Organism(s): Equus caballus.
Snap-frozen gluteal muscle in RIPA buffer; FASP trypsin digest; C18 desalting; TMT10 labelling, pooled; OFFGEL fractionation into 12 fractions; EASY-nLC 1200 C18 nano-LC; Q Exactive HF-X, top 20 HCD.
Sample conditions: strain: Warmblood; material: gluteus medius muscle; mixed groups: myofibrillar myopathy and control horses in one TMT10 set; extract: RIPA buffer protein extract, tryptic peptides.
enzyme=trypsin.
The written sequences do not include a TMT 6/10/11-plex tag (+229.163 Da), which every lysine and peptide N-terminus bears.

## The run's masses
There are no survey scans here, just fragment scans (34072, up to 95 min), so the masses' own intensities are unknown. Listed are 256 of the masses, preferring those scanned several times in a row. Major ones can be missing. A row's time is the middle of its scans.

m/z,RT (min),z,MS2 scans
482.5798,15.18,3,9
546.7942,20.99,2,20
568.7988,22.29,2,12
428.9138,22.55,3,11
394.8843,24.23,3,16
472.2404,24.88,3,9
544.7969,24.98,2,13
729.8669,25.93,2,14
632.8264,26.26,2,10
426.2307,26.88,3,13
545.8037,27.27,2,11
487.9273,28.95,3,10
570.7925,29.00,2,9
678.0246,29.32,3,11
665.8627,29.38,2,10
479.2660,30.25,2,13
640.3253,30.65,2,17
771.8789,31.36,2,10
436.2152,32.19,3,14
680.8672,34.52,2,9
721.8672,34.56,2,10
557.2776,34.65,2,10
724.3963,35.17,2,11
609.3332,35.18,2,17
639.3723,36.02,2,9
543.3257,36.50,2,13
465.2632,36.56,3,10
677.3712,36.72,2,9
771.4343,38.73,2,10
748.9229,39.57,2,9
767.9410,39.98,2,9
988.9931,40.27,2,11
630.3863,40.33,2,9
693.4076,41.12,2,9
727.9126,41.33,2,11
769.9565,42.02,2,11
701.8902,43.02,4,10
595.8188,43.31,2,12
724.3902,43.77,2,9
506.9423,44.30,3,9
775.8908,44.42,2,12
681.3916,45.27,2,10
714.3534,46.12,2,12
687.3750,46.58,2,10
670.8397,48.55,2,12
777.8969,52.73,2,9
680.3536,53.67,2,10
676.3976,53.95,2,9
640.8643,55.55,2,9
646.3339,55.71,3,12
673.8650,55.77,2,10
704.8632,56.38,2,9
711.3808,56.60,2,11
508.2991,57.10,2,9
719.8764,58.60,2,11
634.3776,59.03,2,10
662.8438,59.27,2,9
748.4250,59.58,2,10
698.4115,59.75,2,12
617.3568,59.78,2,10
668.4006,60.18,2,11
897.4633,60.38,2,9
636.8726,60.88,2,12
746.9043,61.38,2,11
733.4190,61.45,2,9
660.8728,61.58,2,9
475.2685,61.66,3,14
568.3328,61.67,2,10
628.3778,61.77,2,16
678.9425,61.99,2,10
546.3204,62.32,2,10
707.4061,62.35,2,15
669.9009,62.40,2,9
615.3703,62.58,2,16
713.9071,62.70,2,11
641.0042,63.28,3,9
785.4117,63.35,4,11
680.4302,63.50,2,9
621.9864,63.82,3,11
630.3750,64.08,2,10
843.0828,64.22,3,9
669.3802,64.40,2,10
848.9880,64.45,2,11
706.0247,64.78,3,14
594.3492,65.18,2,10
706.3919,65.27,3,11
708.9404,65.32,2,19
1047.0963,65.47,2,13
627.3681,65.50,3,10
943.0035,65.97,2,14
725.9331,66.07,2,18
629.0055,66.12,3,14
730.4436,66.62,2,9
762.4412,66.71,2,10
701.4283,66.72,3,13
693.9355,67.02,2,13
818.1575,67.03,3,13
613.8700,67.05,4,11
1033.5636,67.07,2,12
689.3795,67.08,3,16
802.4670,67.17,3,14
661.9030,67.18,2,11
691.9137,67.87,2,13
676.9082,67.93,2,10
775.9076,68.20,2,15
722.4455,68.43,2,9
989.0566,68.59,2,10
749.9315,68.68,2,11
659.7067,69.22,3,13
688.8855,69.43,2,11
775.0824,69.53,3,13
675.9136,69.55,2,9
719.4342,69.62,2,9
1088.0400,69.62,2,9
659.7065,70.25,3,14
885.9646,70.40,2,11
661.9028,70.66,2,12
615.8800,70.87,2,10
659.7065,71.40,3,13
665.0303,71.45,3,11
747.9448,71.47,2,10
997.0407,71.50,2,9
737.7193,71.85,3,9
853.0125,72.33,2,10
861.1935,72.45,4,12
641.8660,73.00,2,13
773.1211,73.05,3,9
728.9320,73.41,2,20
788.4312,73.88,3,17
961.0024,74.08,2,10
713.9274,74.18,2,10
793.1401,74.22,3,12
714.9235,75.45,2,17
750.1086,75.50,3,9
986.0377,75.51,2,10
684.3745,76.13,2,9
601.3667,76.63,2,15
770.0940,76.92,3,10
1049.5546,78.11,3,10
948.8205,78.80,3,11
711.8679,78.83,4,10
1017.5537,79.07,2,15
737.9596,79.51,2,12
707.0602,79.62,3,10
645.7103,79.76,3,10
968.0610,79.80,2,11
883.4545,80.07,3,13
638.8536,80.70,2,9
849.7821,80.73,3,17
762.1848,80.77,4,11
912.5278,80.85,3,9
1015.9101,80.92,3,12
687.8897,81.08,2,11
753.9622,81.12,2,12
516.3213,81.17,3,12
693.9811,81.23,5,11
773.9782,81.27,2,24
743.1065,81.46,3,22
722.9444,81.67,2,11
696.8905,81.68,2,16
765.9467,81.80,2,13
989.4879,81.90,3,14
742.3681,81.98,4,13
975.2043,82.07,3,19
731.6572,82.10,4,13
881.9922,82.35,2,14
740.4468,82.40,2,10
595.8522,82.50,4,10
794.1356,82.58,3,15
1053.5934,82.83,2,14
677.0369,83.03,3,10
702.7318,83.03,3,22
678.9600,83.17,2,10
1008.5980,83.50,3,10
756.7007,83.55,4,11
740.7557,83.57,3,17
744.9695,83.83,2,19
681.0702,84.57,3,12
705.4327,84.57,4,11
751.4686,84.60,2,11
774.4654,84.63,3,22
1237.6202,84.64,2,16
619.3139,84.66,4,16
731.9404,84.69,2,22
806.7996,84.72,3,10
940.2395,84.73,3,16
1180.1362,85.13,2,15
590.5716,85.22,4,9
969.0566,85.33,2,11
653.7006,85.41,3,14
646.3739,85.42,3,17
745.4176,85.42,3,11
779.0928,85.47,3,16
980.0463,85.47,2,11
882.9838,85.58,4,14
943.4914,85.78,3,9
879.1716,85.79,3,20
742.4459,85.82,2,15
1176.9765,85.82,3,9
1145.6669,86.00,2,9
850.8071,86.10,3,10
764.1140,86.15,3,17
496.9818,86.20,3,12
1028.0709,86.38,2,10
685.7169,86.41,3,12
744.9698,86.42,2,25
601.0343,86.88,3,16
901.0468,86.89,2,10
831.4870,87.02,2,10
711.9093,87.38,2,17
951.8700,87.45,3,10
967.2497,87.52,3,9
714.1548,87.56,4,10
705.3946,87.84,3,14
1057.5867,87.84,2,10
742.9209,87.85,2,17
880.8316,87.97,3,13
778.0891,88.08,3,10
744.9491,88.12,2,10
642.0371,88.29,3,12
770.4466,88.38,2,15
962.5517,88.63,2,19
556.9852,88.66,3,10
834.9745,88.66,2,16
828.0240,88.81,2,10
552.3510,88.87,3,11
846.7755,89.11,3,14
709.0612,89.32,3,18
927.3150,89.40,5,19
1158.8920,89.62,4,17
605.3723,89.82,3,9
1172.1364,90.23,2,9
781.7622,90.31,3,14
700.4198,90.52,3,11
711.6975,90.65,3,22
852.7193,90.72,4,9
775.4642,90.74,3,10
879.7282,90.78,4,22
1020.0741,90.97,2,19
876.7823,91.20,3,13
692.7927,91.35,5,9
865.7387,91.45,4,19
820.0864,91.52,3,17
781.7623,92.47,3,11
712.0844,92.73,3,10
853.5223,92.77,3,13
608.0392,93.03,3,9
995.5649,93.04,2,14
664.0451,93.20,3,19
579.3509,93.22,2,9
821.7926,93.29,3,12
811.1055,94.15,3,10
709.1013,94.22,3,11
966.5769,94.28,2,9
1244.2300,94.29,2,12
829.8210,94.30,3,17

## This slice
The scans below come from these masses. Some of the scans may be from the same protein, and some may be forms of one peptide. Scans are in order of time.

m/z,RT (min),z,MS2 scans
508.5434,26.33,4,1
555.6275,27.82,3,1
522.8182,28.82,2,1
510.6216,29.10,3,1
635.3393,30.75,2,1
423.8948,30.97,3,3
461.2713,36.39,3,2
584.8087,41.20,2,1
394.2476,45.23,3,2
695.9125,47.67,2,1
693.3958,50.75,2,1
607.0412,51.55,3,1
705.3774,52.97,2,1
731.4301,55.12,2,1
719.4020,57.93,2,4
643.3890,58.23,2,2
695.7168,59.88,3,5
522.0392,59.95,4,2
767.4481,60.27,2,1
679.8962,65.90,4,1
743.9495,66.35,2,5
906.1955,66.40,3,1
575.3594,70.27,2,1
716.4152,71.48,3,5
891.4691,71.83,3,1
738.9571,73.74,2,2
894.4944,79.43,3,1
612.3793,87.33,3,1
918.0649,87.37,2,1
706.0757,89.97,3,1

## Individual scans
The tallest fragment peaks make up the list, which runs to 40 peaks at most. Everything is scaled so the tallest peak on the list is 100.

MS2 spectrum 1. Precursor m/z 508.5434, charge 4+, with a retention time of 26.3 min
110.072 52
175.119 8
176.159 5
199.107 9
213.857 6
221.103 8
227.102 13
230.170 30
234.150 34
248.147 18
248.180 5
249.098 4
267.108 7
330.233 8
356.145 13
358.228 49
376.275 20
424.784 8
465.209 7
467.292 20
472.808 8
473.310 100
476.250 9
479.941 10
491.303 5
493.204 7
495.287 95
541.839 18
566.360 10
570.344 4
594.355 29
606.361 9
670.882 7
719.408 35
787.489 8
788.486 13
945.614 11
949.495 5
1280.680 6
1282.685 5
Hits:
#1 QHVPEEHPKDK (99%)
Ion assignments:
376.28: y1
491.30: y2
424.78: y3^2
945.61: y4
473.31: y4^2
541.84: y5^2
606.36: y6^2
670.88: y7^2
719.41: y8^2
479.94: y8^3
358.23: b1
495.29: b2
248.15: b2^2
594.36: b3
949.50: b6
330.23: a1
467.29: a2
566.36: a3
199.11: PE-28 internal
227.10: PE internal
249.10: EH-18 internal
267.11: EH internal
356.15: PEE internal
493.20: PEEH internal
570.34: PKD internal
110.07: H immonium
230.17: whole tag

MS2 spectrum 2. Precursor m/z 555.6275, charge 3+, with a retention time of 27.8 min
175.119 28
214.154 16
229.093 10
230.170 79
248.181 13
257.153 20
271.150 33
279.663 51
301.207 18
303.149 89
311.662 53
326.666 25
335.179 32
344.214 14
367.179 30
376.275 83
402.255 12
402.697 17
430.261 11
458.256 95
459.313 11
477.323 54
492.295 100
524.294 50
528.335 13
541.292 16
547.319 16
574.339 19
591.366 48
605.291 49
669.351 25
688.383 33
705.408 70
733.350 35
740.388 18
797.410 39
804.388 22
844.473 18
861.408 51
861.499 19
Hits:
#1 NNM(ox)QAGVNNTK (99%)
Ion assignments:
376.28: y1
477.32: y2
591.37: y3
705.41: y4
861.50: y6
344.21: b1
458.26: b2
605.29: b3
733.35: b4
804.39: b5
861.41: b6
459.31: y2-18
574.34: y3-17
688.38: y4-17
844.47: y6-17
541.29: b3-64
669.35: b4-64
740.39: b5-64
797.41: b6-64
430.26: a2
229.09: NN internal
230.17: whole tag

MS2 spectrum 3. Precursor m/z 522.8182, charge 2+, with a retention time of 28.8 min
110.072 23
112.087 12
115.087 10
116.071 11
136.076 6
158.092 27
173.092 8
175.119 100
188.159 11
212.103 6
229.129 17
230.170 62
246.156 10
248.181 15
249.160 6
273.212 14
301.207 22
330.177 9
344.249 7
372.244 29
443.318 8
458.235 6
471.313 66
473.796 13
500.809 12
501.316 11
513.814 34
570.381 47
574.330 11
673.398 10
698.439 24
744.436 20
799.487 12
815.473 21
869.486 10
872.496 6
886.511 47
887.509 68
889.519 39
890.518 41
Hits:
#1 AAVVQTAR (99%)
Ion assignments:
175.12: y1
246.16: y2
574.33: y5
673.40: y6
744.44: y7
301.21: b1
372.24: b2
471.31: b3
570.38: b4
698.44: b5
799.49: b6
158.09: y1-17
229.13: y2-17
330.18: y3-17
458.24: y4-17
273.21: a1
344.25: a2
443.32: a3
513.81: parent-18^2
173.09: TA internal
112.09: R-17 immonium
230.17: whole tag

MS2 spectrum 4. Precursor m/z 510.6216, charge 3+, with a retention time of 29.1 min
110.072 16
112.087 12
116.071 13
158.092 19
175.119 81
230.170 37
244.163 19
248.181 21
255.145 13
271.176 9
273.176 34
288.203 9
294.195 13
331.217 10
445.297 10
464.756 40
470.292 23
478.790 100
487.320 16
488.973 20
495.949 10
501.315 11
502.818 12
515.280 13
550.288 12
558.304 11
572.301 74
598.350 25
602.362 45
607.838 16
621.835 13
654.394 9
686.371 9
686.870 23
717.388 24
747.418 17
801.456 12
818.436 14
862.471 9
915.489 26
Hits:
#1 TRQPTDTNVIR (99%)
Ion assignments:
175.12: y1
288.20: y2
501.32: y4
602.36: y5
717.39: y6
818.44: y7
915.49: y8
331.22: b1
487.32: b2
244.16: b2^2
464.76: b6^2
515.28: b7^2
572.30: b8^2
621.84: b9^2
158.09: y1-17
271.18: y2-17
470.29: b2-17
598.35: b3-17
112.09: R-17 immonium
230.17: whole tag

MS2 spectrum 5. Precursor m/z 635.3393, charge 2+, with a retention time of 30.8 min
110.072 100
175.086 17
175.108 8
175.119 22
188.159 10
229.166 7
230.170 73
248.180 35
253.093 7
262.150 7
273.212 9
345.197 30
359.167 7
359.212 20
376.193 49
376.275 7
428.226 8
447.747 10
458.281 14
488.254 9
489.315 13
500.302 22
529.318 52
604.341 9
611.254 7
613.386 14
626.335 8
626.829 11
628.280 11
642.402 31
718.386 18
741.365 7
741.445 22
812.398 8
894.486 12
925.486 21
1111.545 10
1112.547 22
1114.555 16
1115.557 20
Hits:
#1 DLAIHDNSR (99%)
Ion assignments:
175.12: y1
262.15: y2
376.19: y3
628.28: y5
741.37: y6
812.40: y7
925.49: y8
345.20: b1
458.28: b2
529.32: b3
642.40: b4
894.49: b6
447.75: b6^2
359.17: y3-17
611.25: y5-17
626.34: parent-18^2
626.83: parent-17^2
253.09: HD internal
110.07: H immonium
230.17: whole tag

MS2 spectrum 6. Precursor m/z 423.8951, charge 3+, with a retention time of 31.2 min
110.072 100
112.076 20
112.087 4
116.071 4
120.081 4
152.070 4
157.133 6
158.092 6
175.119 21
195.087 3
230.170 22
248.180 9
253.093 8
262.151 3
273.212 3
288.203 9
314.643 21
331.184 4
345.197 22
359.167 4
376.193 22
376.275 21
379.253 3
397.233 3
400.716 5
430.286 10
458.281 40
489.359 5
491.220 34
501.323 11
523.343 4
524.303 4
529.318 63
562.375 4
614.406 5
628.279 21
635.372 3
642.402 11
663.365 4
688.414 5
The same neutral mass as scan 5, in a different charge state and at about the same time. Recurring here: that scan's b1, b2, b3, b4, y1, y2, y3 and y5.
Hits:
#1 DLAIHDNSR (99%)
Ion assignments:
175.12: y1
262.15: y2
376.19: y3
491.22: y4
628.28: y5
314.64: y5^2
345.20: b1
458.28: b2
529.32: b3
642.40: b4
158.09: y1-17
359.17: y3-17
430.29: a2
501.32: a3
614.41: a4
253.09: HD internal
110.07: H immonium
112.09: R-17 immonium
230.17: whole tag

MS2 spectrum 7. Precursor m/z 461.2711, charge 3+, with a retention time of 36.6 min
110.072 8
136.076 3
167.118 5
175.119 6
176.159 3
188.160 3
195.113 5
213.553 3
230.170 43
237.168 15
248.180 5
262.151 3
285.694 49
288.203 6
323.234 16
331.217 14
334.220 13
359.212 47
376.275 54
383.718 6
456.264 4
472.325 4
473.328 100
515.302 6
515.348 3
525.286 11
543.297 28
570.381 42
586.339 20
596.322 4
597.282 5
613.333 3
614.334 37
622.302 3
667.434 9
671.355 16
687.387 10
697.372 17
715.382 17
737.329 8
Hits: unidentified

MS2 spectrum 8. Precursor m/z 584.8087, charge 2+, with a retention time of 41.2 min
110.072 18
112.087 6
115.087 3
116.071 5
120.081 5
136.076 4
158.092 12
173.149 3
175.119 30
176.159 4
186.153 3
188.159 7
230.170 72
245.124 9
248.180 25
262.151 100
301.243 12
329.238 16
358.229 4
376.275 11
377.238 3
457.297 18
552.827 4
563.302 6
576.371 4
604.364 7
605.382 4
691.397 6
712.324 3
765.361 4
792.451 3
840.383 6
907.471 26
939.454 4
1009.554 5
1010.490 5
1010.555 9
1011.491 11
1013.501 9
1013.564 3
Hits:
#1 VQFSTDSR (99%)
Ion assignments:
175.12: y1
262.15: y2
712.32: y6
840.38: y7
329.24: b1
457.30: b2
604.36: b3
691.40: b4
792.45: b5
907.47: b6
158.09: y1-17
245.12: y2-17
301.24: a1
576.37: a3
112.09: R-17 immonium
120.08: F immonium
230.17: whole tag

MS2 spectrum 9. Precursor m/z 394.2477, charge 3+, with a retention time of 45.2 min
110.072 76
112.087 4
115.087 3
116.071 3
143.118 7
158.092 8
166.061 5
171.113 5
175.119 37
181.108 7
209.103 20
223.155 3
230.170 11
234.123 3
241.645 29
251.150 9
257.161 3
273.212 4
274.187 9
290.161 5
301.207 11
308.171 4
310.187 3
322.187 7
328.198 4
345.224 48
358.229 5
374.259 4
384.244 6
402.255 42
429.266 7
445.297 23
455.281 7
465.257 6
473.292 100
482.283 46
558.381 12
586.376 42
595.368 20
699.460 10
Hits:
#1 ATAILHAVR (99%)
Ion assignments:
175.12: y1
274.19: y2
345.22: y3
482.28: y4
241.65: y4^2
595.37: y5
301.21: b1
402.26: b2
473.29: b3
586.38: b4
699.46: b5
158.09: y1-17
257.16: y2-17
328.20: y3-17
465.26: y4-17
384.24: b2-18
455.28: b3-18
273.21: a1
374.26: a2
445.30: a3
558.38: a4
143.12: AV-28 internal
171.11: AV internal
181.11: HA-28 internal
209.10: HA internal
223.16: LH-28 internal
251.15: LH internal
308.17: HAV internal
322.19: LHA internal
110.07: H immonium
112.09: R-17 immonium
230.17: whole tag

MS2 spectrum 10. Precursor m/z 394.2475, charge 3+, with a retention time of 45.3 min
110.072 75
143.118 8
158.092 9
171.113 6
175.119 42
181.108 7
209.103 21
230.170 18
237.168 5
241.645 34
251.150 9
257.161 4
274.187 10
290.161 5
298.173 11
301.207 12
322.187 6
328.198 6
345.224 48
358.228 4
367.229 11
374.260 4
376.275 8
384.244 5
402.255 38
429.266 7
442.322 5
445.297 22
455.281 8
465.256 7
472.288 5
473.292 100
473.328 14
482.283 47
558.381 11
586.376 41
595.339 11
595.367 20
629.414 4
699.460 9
Same precursor as scan 9 and at about the same time. The peaks in common include scan 9's b4, b5, y1, y2, y3, y4, y4^2 and y5.
Hits:
#1 ATAILHAVR (99%)
Ion assignments:
175.12: y1
274.19: y2
345.22: y3
482.28: y4
241.65: y4^2
595.37: y5
301.21: b1
402.26: b2
473.29: b3
586.38: b4
699.46: b5
158.09: y1-17
257.16: y2-17
328.20: y3-17
465.26: y4-17
384.24: b2-18
455.28: b3-18
374.26: a2
445.30: a3
558.38: a4
143.12: AV-28 internal
171.11: AV internal
181.11: HA-28 internal
209.10: HA internal
251.15: LH internal
322.19: LHA internal
110.07: H immonium
230.17: whole tag

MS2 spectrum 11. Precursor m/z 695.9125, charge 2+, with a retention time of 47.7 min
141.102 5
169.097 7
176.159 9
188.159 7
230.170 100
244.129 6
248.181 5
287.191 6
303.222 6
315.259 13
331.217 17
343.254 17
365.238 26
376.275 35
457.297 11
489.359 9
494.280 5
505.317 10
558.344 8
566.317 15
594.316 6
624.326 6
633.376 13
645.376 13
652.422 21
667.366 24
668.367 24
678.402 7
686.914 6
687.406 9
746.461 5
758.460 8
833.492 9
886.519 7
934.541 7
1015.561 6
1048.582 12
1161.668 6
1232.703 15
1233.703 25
Hits:
#1 LNTSIQEK (99%)
Ion assignments:
376.28: y1
505.32: y2
633.38: y3
746.46: y4
833.49: y5
934.54: y6
1048.58: y7
343.25: b1
457.30: b2
558.34: b3
645.38: b4
758.46: b5
886.52: b6
1015.56: b7
315.26: a1
686.91: parent-18^2
687.41: parent-17^2
230.17: whole tag

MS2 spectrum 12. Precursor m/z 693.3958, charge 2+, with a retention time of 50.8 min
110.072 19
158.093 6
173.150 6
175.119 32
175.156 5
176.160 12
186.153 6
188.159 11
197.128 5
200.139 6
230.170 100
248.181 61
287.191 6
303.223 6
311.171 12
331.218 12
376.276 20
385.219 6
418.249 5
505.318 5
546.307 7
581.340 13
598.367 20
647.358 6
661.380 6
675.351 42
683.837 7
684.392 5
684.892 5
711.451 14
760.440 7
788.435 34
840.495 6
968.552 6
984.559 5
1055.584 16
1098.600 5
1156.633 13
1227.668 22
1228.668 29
Hits:
#1 TSQEIPVNIR (99%)
Ion assignments:
175.12: y1
598.37: y5
711.45: y6
840.50: y7
968.55: y8
1055.58: y9
331.22: b1
418.25: b2
546.31: b3
675.35: b4
788.44: b5
984.56: b7
1098.60: b8
158.09: y1-17
385.22: y3-17
581.34: y5-17
303.22: a1
647.36: a4
760.44: a5
684.39: parent-18^2
684.89: parent-17^2
197.13: PV internal
311.17: PVN internal
230.17: whole tag

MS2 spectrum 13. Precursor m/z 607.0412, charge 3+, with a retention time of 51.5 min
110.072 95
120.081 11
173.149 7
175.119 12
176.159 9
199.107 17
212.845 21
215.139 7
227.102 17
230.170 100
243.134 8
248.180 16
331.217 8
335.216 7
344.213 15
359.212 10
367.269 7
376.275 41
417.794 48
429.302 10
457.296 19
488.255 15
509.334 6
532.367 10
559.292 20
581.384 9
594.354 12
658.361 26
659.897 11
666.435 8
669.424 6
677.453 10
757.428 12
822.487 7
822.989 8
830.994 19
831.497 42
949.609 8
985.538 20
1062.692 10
Hits:
#1 EEAVVLDTKK (99%)
Ion assignments:
376.28: y1
367.27: y2^2
417.79: y3^2
949.61: y4
1062.69: y5
581.38: y6^2
666.44: y8^2
359.21: b1
488.26: b2
559.29: b3
658.36: b4
757.43: b5
985.54: b7
331.22: a1
230.17: whole tag

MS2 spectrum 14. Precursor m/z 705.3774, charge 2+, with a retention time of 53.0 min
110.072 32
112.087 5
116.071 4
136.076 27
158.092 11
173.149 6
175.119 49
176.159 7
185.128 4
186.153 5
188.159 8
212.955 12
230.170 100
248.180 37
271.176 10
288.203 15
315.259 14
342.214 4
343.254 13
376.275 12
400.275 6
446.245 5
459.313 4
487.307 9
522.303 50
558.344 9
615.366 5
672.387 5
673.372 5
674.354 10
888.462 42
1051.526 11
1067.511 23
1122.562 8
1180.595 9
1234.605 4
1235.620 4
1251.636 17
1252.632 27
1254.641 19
Hits:
#1 LGSAGGTDYALR (99%)
Ion assignments:
175.12: y1
288.20: y2
522.30: y4
1067.51: y11
343.25: b1
400.28: b2
487.31: b3
558.34: b4
615.37: b5
672.39: b6
888.46: b8
1051.53: b9
1122.56: b10
158.09: y1-17
271.18: y2-17
342.21: y3-17
315.26: a1
459.31: a3
185.13: AL internal
112.09: R-17 immonium
136.08: Y immonium
230.17: whole tag

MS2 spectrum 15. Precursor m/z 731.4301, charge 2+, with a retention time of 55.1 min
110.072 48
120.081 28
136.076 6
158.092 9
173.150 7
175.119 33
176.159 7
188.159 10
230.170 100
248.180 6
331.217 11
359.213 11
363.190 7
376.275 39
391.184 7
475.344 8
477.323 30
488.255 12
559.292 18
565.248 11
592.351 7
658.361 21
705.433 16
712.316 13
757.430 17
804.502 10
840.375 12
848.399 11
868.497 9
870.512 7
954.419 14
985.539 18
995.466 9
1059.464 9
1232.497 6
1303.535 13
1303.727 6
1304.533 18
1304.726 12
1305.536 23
Relative to scan 13, the neutral mass is about 357.26 Da lighter. Shared peaks include that scan's b1, b2, b3, b4, b5, b7 and y1. Shifted by that mass: scan 13's y4 to 592.35 (y3 here), y5 to 705.43 (y4 here).
Hits:
#1 EEAVVLDTK (99%)
Ion assignments:
376.28: y1
477.32: y2
592.35: y3
705.43: y4
804.50: y5
359.21: b1
488.26: b2
559.29: b3
658.36: b4
757.43: b5
870.51: b6
985.54: b7
331.22: a1
230.17: whole tag

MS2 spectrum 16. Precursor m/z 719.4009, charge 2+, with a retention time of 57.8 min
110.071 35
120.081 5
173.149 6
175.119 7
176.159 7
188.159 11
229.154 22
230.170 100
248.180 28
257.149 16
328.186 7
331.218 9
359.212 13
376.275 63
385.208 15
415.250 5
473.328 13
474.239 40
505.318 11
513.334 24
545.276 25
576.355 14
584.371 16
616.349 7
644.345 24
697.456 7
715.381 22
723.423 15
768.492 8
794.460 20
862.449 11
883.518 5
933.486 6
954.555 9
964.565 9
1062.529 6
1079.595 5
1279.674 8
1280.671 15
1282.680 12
Hits:
#1 EDAVAFAEK (99%)
Ion assignments:
376.28: y1
505.32: y2
576.36: y3
723.42: y4
794.46: y5
964.57: y7
1079.60: y8
359.21: b1
474.24: b2
545.28: b3
644.35: b4
715.38: b5
862.45: b6
933.49: b7
1062.53: b8
331.22: a1
616.35: a4
120.08: F immonium
230.17: whole tag

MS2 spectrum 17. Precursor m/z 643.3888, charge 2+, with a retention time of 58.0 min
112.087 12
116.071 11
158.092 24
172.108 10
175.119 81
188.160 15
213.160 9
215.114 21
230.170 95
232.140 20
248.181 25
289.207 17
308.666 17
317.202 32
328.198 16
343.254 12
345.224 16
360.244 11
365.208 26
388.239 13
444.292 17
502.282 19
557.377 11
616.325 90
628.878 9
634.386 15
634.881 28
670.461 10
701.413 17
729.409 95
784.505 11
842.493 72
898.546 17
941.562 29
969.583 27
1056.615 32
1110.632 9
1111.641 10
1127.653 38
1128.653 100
Hits:
#1 SANNLIVLGR (99%)
Ion assignments:
175.12: y1
232.14: y2
345.22: y3
444.29: y4
557.38: y5
670.46: y6
784.51: y7
898.55: y8
969.58: y9
317.20: b1
388.24: b2
502.28: b3
616.33: b4
729.41: b5
842.49: b6
941.56: b7
158.09: y1-17
215.11: y2-17
328.20: y3-17
289.21: a1
360.24: a2
701.41: a5
634.39: parent-18^2
634.88: parent-17^2
213.16: IV internal
112.09: R-17 immonium
230.17: whole tag

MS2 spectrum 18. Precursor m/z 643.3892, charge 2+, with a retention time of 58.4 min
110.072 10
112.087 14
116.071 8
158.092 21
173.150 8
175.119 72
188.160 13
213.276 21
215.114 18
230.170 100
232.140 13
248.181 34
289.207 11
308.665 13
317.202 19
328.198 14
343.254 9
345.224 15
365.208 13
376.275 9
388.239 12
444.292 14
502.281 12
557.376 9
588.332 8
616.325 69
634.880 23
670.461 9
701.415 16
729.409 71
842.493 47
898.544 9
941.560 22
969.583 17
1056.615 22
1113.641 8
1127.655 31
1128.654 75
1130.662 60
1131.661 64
Same precursor as scan 17 and at about the same time. The peaks in common include that scan's y1, y2, y3, y4, y5, y6, y8 and y9.
Hits:
#1 SANNLIVLGR (99%)
Ion assignments:
175.12: y1
232.14: y2
345.22: y3
444.29: y4
557.38: y5
670.46: y6
898.54: y8
969.58: y9
317.20: b1
388.24: b2
502.28: b3
616.33: b4
729.41: b5
842.49: b6
941.56: b7
158.09: y1-17
215.11: y2-17
328.20: y3-17
289.21: a1
588.33: a4
701.42: a5
634.88: parent-17^2
112.09: R-17 immonium
230.17: whole tag

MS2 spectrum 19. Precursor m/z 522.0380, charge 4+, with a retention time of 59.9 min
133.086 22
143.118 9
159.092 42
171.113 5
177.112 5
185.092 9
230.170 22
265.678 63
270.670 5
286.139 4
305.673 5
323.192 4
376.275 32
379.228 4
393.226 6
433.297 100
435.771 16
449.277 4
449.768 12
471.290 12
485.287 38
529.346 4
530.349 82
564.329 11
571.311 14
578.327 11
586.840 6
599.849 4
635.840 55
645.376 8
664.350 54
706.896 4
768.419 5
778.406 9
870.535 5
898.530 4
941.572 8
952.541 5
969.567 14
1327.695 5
Hits:
#1 NRPTSIAWDGLDPGK (99%)
Ion assignments:
376.28: y1
433.30: y2
530.35: y3
265.68: y3^2
645.38: y4
323.19: y4^2
393.23: b5^2
898.53: b6
449.77: b6^2
969.57: b7
485.29: b7^2
578.33: b8^2
635.84: b9^2
1327.70: b10
664.35: b10^2
778.41: b12^2
768.42: b5-17
952.54: b7-17
870.54: a6
941.57: a7
143.12: GL-28 internal
171.11: GL internal
286.14: PTS internal
159.09: W immonium
230.17: whole tag

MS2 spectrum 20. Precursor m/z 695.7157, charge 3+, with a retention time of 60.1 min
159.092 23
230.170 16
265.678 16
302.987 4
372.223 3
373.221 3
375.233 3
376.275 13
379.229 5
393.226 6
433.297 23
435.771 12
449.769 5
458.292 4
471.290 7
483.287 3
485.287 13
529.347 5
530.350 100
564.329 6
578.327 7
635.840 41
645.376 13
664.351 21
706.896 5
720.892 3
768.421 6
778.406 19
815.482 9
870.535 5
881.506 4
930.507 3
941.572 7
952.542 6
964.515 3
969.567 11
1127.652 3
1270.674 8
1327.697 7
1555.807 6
Same neutral mass as scan 19, at another charge and at about the same time. Shared peaks include that scan's b10, b10^2, b12^2, y1, y2, y3, y3^2 and y4.
Hits:
#1 NRPTSIAWDGLDPGK (99%)
Ion assignments:
376.28: y1
433.30: y2
530.35: y3
265.68: y3^2
645.38: y4
815.48: y6
930.51: y7
393.23: b5^2
449.77: b6^2
969.57: b7
485.29: b7^2
578.33: b8^2
1270.67: b9
635.84: b9^2
1327.70: b10
664.35: b10^2
720.89: b11^2
1555.81: b12
778.41: b12^2
483.29: b2-17
768.42: b5-17
881.51: b6-17
952.54: b7-17
941.57: a7
159.09: W immonium
230.17: whole tag

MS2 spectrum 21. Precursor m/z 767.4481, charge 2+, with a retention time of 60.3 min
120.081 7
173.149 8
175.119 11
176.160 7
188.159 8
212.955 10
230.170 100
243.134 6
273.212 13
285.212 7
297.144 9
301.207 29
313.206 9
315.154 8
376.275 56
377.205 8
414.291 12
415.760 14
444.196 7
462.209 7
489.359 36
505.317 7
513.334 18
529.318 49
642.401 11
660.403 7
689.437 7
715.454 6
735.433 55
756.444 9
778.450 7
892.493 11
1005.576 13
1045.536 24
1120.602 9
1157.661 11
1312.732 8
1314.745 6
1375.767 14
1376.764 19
Hits:
#1 AIDINSSDIK (99%)
Ion assignments:
376.28: y1
489.36: y2
778.45: y5
892.49: y6
1005.58: y7
1120.60: y8
301.21: b1
414.29: b2
529.32: b3
642.40: b4
756.44: b5
1045.54: b8
273.21: a1
230.17: whole tag

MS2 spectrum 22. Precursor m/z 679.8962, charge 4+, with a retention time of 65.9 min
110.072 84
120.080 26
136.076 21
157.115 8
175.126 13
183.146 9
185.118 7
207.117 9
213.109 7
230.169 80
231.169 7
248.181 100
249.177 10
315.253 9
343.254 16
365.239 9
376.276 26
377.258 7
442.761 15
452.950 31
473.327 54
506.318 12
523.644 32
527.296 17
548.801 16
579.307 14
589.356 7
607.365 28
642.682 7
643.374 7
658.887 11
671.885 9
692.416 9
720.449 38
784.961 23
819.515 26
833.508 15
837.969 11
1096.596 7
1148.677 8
Hits:
#1 LYTLVLTDPDAPSRKDPK (99%)
Ion assignments:
376.28: y1
473.33: y2
452.95: y8^3
784.96: y10^2
523.64: y10^3
343.25: b1
506.32: b2
607.37: b3
720.45: b4
819.52: b5
1148.68: b8
589.36: b3-18
136.08: Y immonium
230.17: whole tag

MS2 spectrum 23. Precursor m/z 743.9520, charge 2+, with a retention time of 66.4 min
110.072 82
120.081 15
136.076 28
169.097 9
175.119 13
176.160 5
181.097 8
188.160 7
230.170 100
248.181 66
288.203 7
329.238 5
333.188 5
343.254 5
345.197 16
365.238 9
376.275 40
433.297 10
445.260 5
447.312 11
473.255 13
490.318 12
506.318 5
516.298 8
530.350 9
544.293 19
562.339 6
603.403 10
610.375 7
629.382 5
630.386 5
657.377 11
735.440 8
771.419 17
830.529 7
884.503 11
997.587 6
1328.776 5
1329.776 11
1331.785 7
Hits:
#1 DQALNLLNK (99%)
Ion assignments:
376.28: y1
490.32: y2
603.40: y3
830.53: y5
345.20: b1
473.26: b2
544.29: b3
657.38: b4
771.42: b5
884.50: b6
997.59: b7
445.26: a2
516.30: a3
629.38: a4
735.44: parent-17^2
230.17: whole tag

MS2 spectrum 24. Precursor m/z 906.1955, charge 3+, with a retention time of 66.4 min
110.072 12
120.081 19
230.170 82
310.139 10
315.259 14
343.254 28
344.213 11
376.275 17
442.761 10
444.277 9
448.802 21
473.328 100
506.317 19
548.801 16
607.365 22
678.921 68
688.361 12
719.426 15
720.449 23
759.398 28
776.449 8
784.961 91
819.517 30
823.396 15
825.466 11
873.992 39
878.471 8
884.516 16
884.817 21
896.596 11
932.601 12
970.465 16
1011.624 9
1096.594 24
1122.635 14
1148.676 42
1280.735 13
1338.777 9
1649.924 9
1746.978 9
Same neutral mass as scan 22, at another charge. The peaks in common include scan 22's b2, b3, b4, b5, b8, y1, y2 and y10^2.
Hits:
#1 LYTLVLTDPDAPSRKDPK (99%)
Ion assignments:
376.28: y1
473.33: y2
678.92: y8^2
784.96: y10^2
343.25: b1
506.32: b2
607.37: b3
720.45: b4
819.52: b5
932.60: b6
1148.68: b8
1122.64: b16^2
776.45: y10-17^2
315.26: a1
230.17: whole tag

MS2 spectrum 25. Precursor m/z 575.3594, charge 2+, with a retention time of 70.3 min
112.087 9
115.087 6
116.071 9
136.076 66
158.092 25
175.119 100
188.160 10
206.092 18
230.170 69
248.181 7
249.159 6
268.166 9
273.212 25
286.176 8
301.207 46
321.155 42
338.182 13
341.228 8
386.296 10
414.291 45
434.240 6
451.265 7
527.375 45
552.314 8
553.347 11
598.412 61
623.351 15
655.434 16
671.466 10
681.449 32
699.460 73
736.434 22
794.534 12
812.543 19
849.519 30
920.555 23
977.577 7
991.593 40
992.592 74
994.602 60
Hits:
#1 ALLATLYR (99%)
Ion assignments:
175.12: y1
338.18: y2
451.27: y3
552.31: y4
623.35: y5
736.43: y6
849.52: y7
301.21: b1
414.29: b2
527.38: b3
598.41: b4
699.46: b5
812.54: b6
158.09: y1-17
321.16: y2-17
434.24: y3-17
681.45: b5-18
794.53: b6-18
273.21: a1
386.30: a2
671.47: a5
268.17: LAT-18 internal
286.18: LAT internal
112.09: R-17 immonium
136.08: Y immonium
230.17: whole tag

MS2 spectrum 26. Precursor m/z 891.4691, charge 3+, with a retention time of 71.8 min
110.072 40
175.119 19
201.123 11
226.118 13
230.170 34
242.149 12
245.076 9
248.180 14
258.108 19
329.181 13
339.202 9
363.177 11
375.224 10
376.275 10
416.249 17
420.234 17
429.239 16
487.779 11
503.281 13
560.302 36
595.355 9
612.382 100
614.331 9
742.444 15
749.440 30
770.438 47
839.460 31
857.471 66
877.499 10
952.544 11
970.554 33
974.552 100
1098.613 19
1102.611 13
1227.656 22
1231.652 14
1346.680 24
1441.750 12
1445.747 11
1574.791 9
Hits:
#1 WSGPLSLQEVDEQPQHPLQVR (99%)
Ion assignments:
175.12: y1
612.38: y5
749.44: y6
375.22: y6^2
877.50: y7
974.55: y8
487.78: y8^2
1102.61: y9
1231.65: y10
1346.68: y11
1445.75: y12
1574.79: y13
416.25: b1
503.28: b2
560.30: b3
770.44: b5
857.47: b6
970.55: b7
1098.61: b8
1227.66: b9
1441.75: b11
595.36: y5-17
839.46: b6-18
952.54: b7-18
742.44: a5
201.12: LS internal
226.12: QP internal
242.15: LQ internal
245.08: DE internal
258.11: QE internal
329.18: SLQ internal
339.20: PLQ internal
363.18: PQH internal
110.07: H immonium
230.17: whole tag

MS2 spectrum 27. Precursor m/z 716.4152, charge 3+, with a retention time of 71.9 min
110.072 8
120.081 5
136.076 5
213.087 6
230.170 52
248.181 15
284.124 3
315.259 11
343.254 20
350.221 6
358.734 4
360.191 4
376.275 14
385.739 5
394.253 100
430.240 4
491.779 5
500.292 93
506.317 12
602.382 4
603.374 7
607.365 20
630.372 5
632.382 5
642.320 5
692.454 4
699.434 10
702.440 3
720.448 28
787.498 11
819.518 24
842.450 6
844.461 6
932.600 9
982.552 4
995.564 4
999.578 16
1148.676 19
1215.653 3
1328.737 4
Relative to scan 22, the neutral mass is about 569.33 Da lighter. The peaks in common include that scan's b1, b2, b3, b4, b5, b8 and y1. Moved by the same mass, divided by the ion's charge: scan 22's y10^2 to 500.29 (y7^2 here).
Hits:
#1 LYTLVLTDPDAPSRK (99%)
Ion assignments:
376.28: y1
358.73: y4^2
787.50: y5
394.25: y5^2
999.58: y7
500.29: y7^2
1215.65: y9
1328.74: y10
343.25: b1
506.32: b2
607.37: b3
720.45: b4
819.52: b5
932.60: b6
1148.68: b8
602.38: y3-17
699.43: y4-17
350.22: y4-17^2
385.74: y5-17^2
982.55: y7-17
491.78: y7-17^2
702.44: b4-18
315.26: a1
692.45: a4
213.09: DP internal
284.12: PDA internal
136.08: Y immonium
230.17: whole tag

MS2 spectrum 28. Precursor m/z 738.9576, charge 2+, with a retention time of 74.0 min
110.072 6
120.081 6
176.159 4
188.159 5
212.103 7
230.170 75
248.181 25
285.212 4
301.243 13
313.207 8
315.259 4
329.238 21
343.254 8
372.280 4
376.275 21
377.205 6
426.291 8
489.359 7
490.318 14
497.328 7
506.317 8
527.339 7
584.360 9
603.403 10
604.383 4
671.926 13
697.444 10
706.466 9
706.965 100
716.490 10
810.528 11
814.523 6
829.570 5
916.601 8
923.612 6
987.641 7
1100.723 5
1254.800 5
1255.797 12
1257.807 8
Hits:
#1 M(ox)LASILINK (99%)
Ion assignments:
376.28: y1
490.32: y2
603.40: y3
716.49: y4
829.57: y5
916.60: y6
987.64: y7
1100.72: y8
377.21: b1
426.29: b2-64
497.33: b3-64
584.36: b4-64
697.44: b5-64
810.53: b6-64
923.61: b7-64
706.97: parent-64^2
230.17: whole tag

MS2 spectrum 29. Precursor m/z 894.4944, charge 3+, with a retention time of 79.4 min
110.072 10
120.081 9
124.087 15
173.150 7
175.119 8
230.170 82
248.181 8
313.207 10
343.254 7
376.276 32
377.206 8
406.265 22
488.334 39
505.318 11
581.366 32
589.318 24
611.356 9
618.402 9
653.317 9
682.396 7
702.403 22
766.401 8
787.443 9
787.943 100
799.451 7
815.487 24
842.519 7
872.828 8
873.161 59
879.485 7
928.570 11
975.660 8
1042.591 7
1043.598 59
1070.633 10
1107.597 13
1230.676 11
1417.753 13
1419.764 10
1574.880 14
Hits:
#1 M(ox)FEILLDPNSDADKLEK (99%)
Ion assignments:
376.28: y1
505.32: y2
618.40: y3
975.66: y4
488.33: y4^2
581.37: y6^2
682.40: y8^2
1574.88: y10
787.94: y10^2
377.21: b1
653.32: b3
766.40: b4
879.49: b5
1107.60: b7
589.32: b3-64
702.40: b4-64
815.49: b5-64
928.57: b6-64
1043.60: b7-64
873.16: parent-64^3
120.08: F immonium
230.17: whole tag

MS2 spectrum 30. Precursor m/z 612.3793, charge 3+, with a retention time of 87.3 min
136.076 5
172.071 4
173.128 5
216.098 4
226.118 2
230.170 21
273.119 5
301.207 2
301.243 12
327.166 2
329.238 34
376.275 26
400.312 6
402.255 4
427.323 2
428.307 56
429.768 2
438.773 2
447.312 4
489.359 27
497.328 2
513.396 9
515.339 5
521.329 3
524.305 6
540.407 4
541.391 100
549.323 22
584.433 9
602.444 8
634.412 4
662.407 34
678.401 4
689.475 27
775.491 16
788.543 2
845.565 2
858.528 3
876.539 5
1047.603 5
Hits:
#1 ATFIITNGVSLLK (99%)
Ion assignments:
376.28: y1
489.36: y2
602.44: y3
689.48: y4
788.54: y5
845.57: y6
301.21: b1
402.26: b2
549.32: b3
662.41: b4
775.49: b5
876.54: b6
1047.60: b8
584.43: y3-18
858.53: b6-18
521.33: a3
634.41: a4
273.12: TNG internal
230.17: whole tag

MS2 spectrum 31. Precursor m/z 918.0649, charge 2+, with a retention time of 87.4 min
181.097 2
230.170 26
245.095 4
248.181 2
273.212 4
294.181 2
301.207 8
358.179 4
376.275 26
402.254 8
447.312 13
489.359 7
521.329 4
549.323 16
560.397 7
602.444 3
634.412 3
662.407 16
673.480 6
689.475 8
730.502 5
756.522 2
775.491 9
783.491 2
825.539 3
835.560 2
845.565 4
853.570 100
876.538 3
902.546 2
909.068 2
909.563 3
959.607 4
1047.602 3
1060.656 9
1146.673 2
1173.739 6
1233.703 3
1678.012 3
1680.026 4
Same neutral mass as scan 30, at another charge and at about the same time. Recurring here: that scan's b5, b6, b8, y1, y2, y3, y4 and y6.
Hits:
#1 ATFIITNGVSLLK (99%)
Ion assignments:
376.28: y1
489.36: y2
602.44: y3
689.48: y4
845.57: y6
959.61: y7
1060.66: y8
1173.74: y9
301.21: b1
402.25: b2
549.32: b3
662.41: b4
775.49: b5
876.54: b6
1047.60: b8
1146.67: b9
1233.70: b10
273.21: a1
521.33: a3
634.41: a4
909.07: parent-18^2
909.56: parent-17^2
230.17: whole tag

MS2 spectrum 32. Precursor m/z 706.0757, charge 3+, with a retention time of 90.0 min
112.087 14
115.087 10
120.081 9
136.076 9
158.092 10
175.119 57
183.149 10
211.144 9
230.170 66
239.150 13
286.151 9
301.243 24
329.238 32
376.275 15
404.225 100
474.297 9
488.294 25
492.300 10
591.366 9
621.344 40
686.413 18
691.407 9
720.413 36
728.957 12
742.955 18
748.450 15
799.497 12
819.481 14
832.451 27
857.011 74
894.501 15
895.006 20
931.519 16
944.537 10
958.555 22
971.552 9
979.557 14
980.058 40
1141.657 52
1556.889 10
Hits:
#1 VYEVVRPLVSLLDTQR (99%)
Ion assignments:
175.12: y1
404.23: y3
832.45: y7
931.52: y8
1141.66: y10
748.45: y13^2
894.50: y15^2
329.24: b1
492.30: b2
621.34: b3
720.41: b4
819.48: b5
488.29: b6^2
686.41: b10^2
742.96: b11^2
799.50: b12^2
857.01: b13^2
158.09: y1-17
286.15: y2-17
958.56: b6-17
301.24: a1
183.15: PL-28 internal
211.14: PL internal
112.09: R-17 immonium
136.08: Y immonium
230.17: whole tag
895.01: y15^2 M+1

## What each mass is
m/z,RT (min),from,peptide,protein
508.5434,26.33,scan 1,QHVPEEHPKDK,UNC45B
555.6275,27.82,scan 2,NNM(ox)QAGVNNTK,NDUFS4
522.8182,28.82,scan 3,AAVVQTAR,UNC45B
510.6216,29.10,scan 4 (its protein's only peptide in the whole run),TRQPTDTNVIR,TTC9 (rests on one peptide)
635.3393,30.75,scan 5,DLAIHDNSR,UNC45B
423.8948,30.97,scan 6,DLAIHDNSR,UNC45B
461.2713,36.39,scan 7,unlabelled,-
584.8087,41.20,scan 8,VQFSTDSR,UNC45B
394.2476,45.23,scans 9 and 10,ATAILHAVR,UNC45B
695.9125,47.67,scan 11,LNTSIQEK,UNC45B
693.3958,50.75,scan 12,TSQEIPVNIR,CNDP2
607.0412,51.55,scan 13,EEAVVLDTKK,UNC45B
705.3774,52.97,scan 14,LGSAGGTDYALR,UNC45B
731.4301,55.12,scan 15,EEAVVLDTK,UNC45B
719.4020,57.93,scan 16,EDAVAFAEK,NDUFS4
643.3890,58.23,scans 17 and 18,SANNLIVLGR,UNC45B
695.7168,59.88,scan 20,NRPTSIAWDGLDPGK,PEBP1
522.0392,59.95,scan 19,NRPTSIAWDGLDPGK,PEBP1
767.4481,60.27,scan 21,AIDINSSDIK,UNC45B
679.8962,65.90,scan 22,LYTLVLTDPDAPSRKDPK,PEBP1
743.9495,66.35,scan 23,DQALNLLNK,UNC45B
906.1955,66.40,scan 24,LYTLVLTDPDAPSRKDPK,PEBP1
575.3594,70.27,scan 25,ALLATLYR,UNC45B
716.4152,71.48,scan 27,LYTLVLTDPDAPSRK,PEBP1
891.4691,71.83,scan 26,WSGPLSLQEVDEQPQHPLQVR,PEBP1
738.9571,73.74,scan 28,M(ox)LASILINK,UNC45B
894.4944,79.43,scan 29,M(ox)FEILLDPNSDADKLEK,UNC45B
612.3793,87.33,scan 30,ATFIITNGVSLLK,UNC45B
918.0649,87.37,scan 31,ATFIITNGVSLLK,UNC45B
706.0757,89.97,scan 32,VYEVVRPLVSLLDTQR,UNC45B

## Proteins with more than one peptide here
- Scans 1, 3, 5, 6, 8, 9, 10, 11, 13, 14, 15, 17, 18, 21, 23, 25, 28, 29, 30, 31 and 32: 17 peptides of Protein unc-45 homolog B (UNC45B, F7AY21). These scans cover residues 40-47, 69-78, 120-127, 130-137, 141-167, 214-222, 264-273, 297-305, 311-319, 353-361, 455-467, 489-500, 604-614, 716-731 and 908-915 of its 931 residues.
- Scans 2 and 16: 2 peptides of NADH dehydrogenase [ubiquinone] iron-sulfur protein 4, mitochondrial (NDUFS4, A0A9L0RV07). These scans cover residues 85-95 and 132-140 of its 205 residues.
- Scans 19, 20, 22, 24, 26 and 27: 4 peptides of Phosphatidylethanolamine-binding protein 1 (PEBP1, A0A9L0SYJ1). These scans cover residues 8-28 and 48-80 of its 209 residues.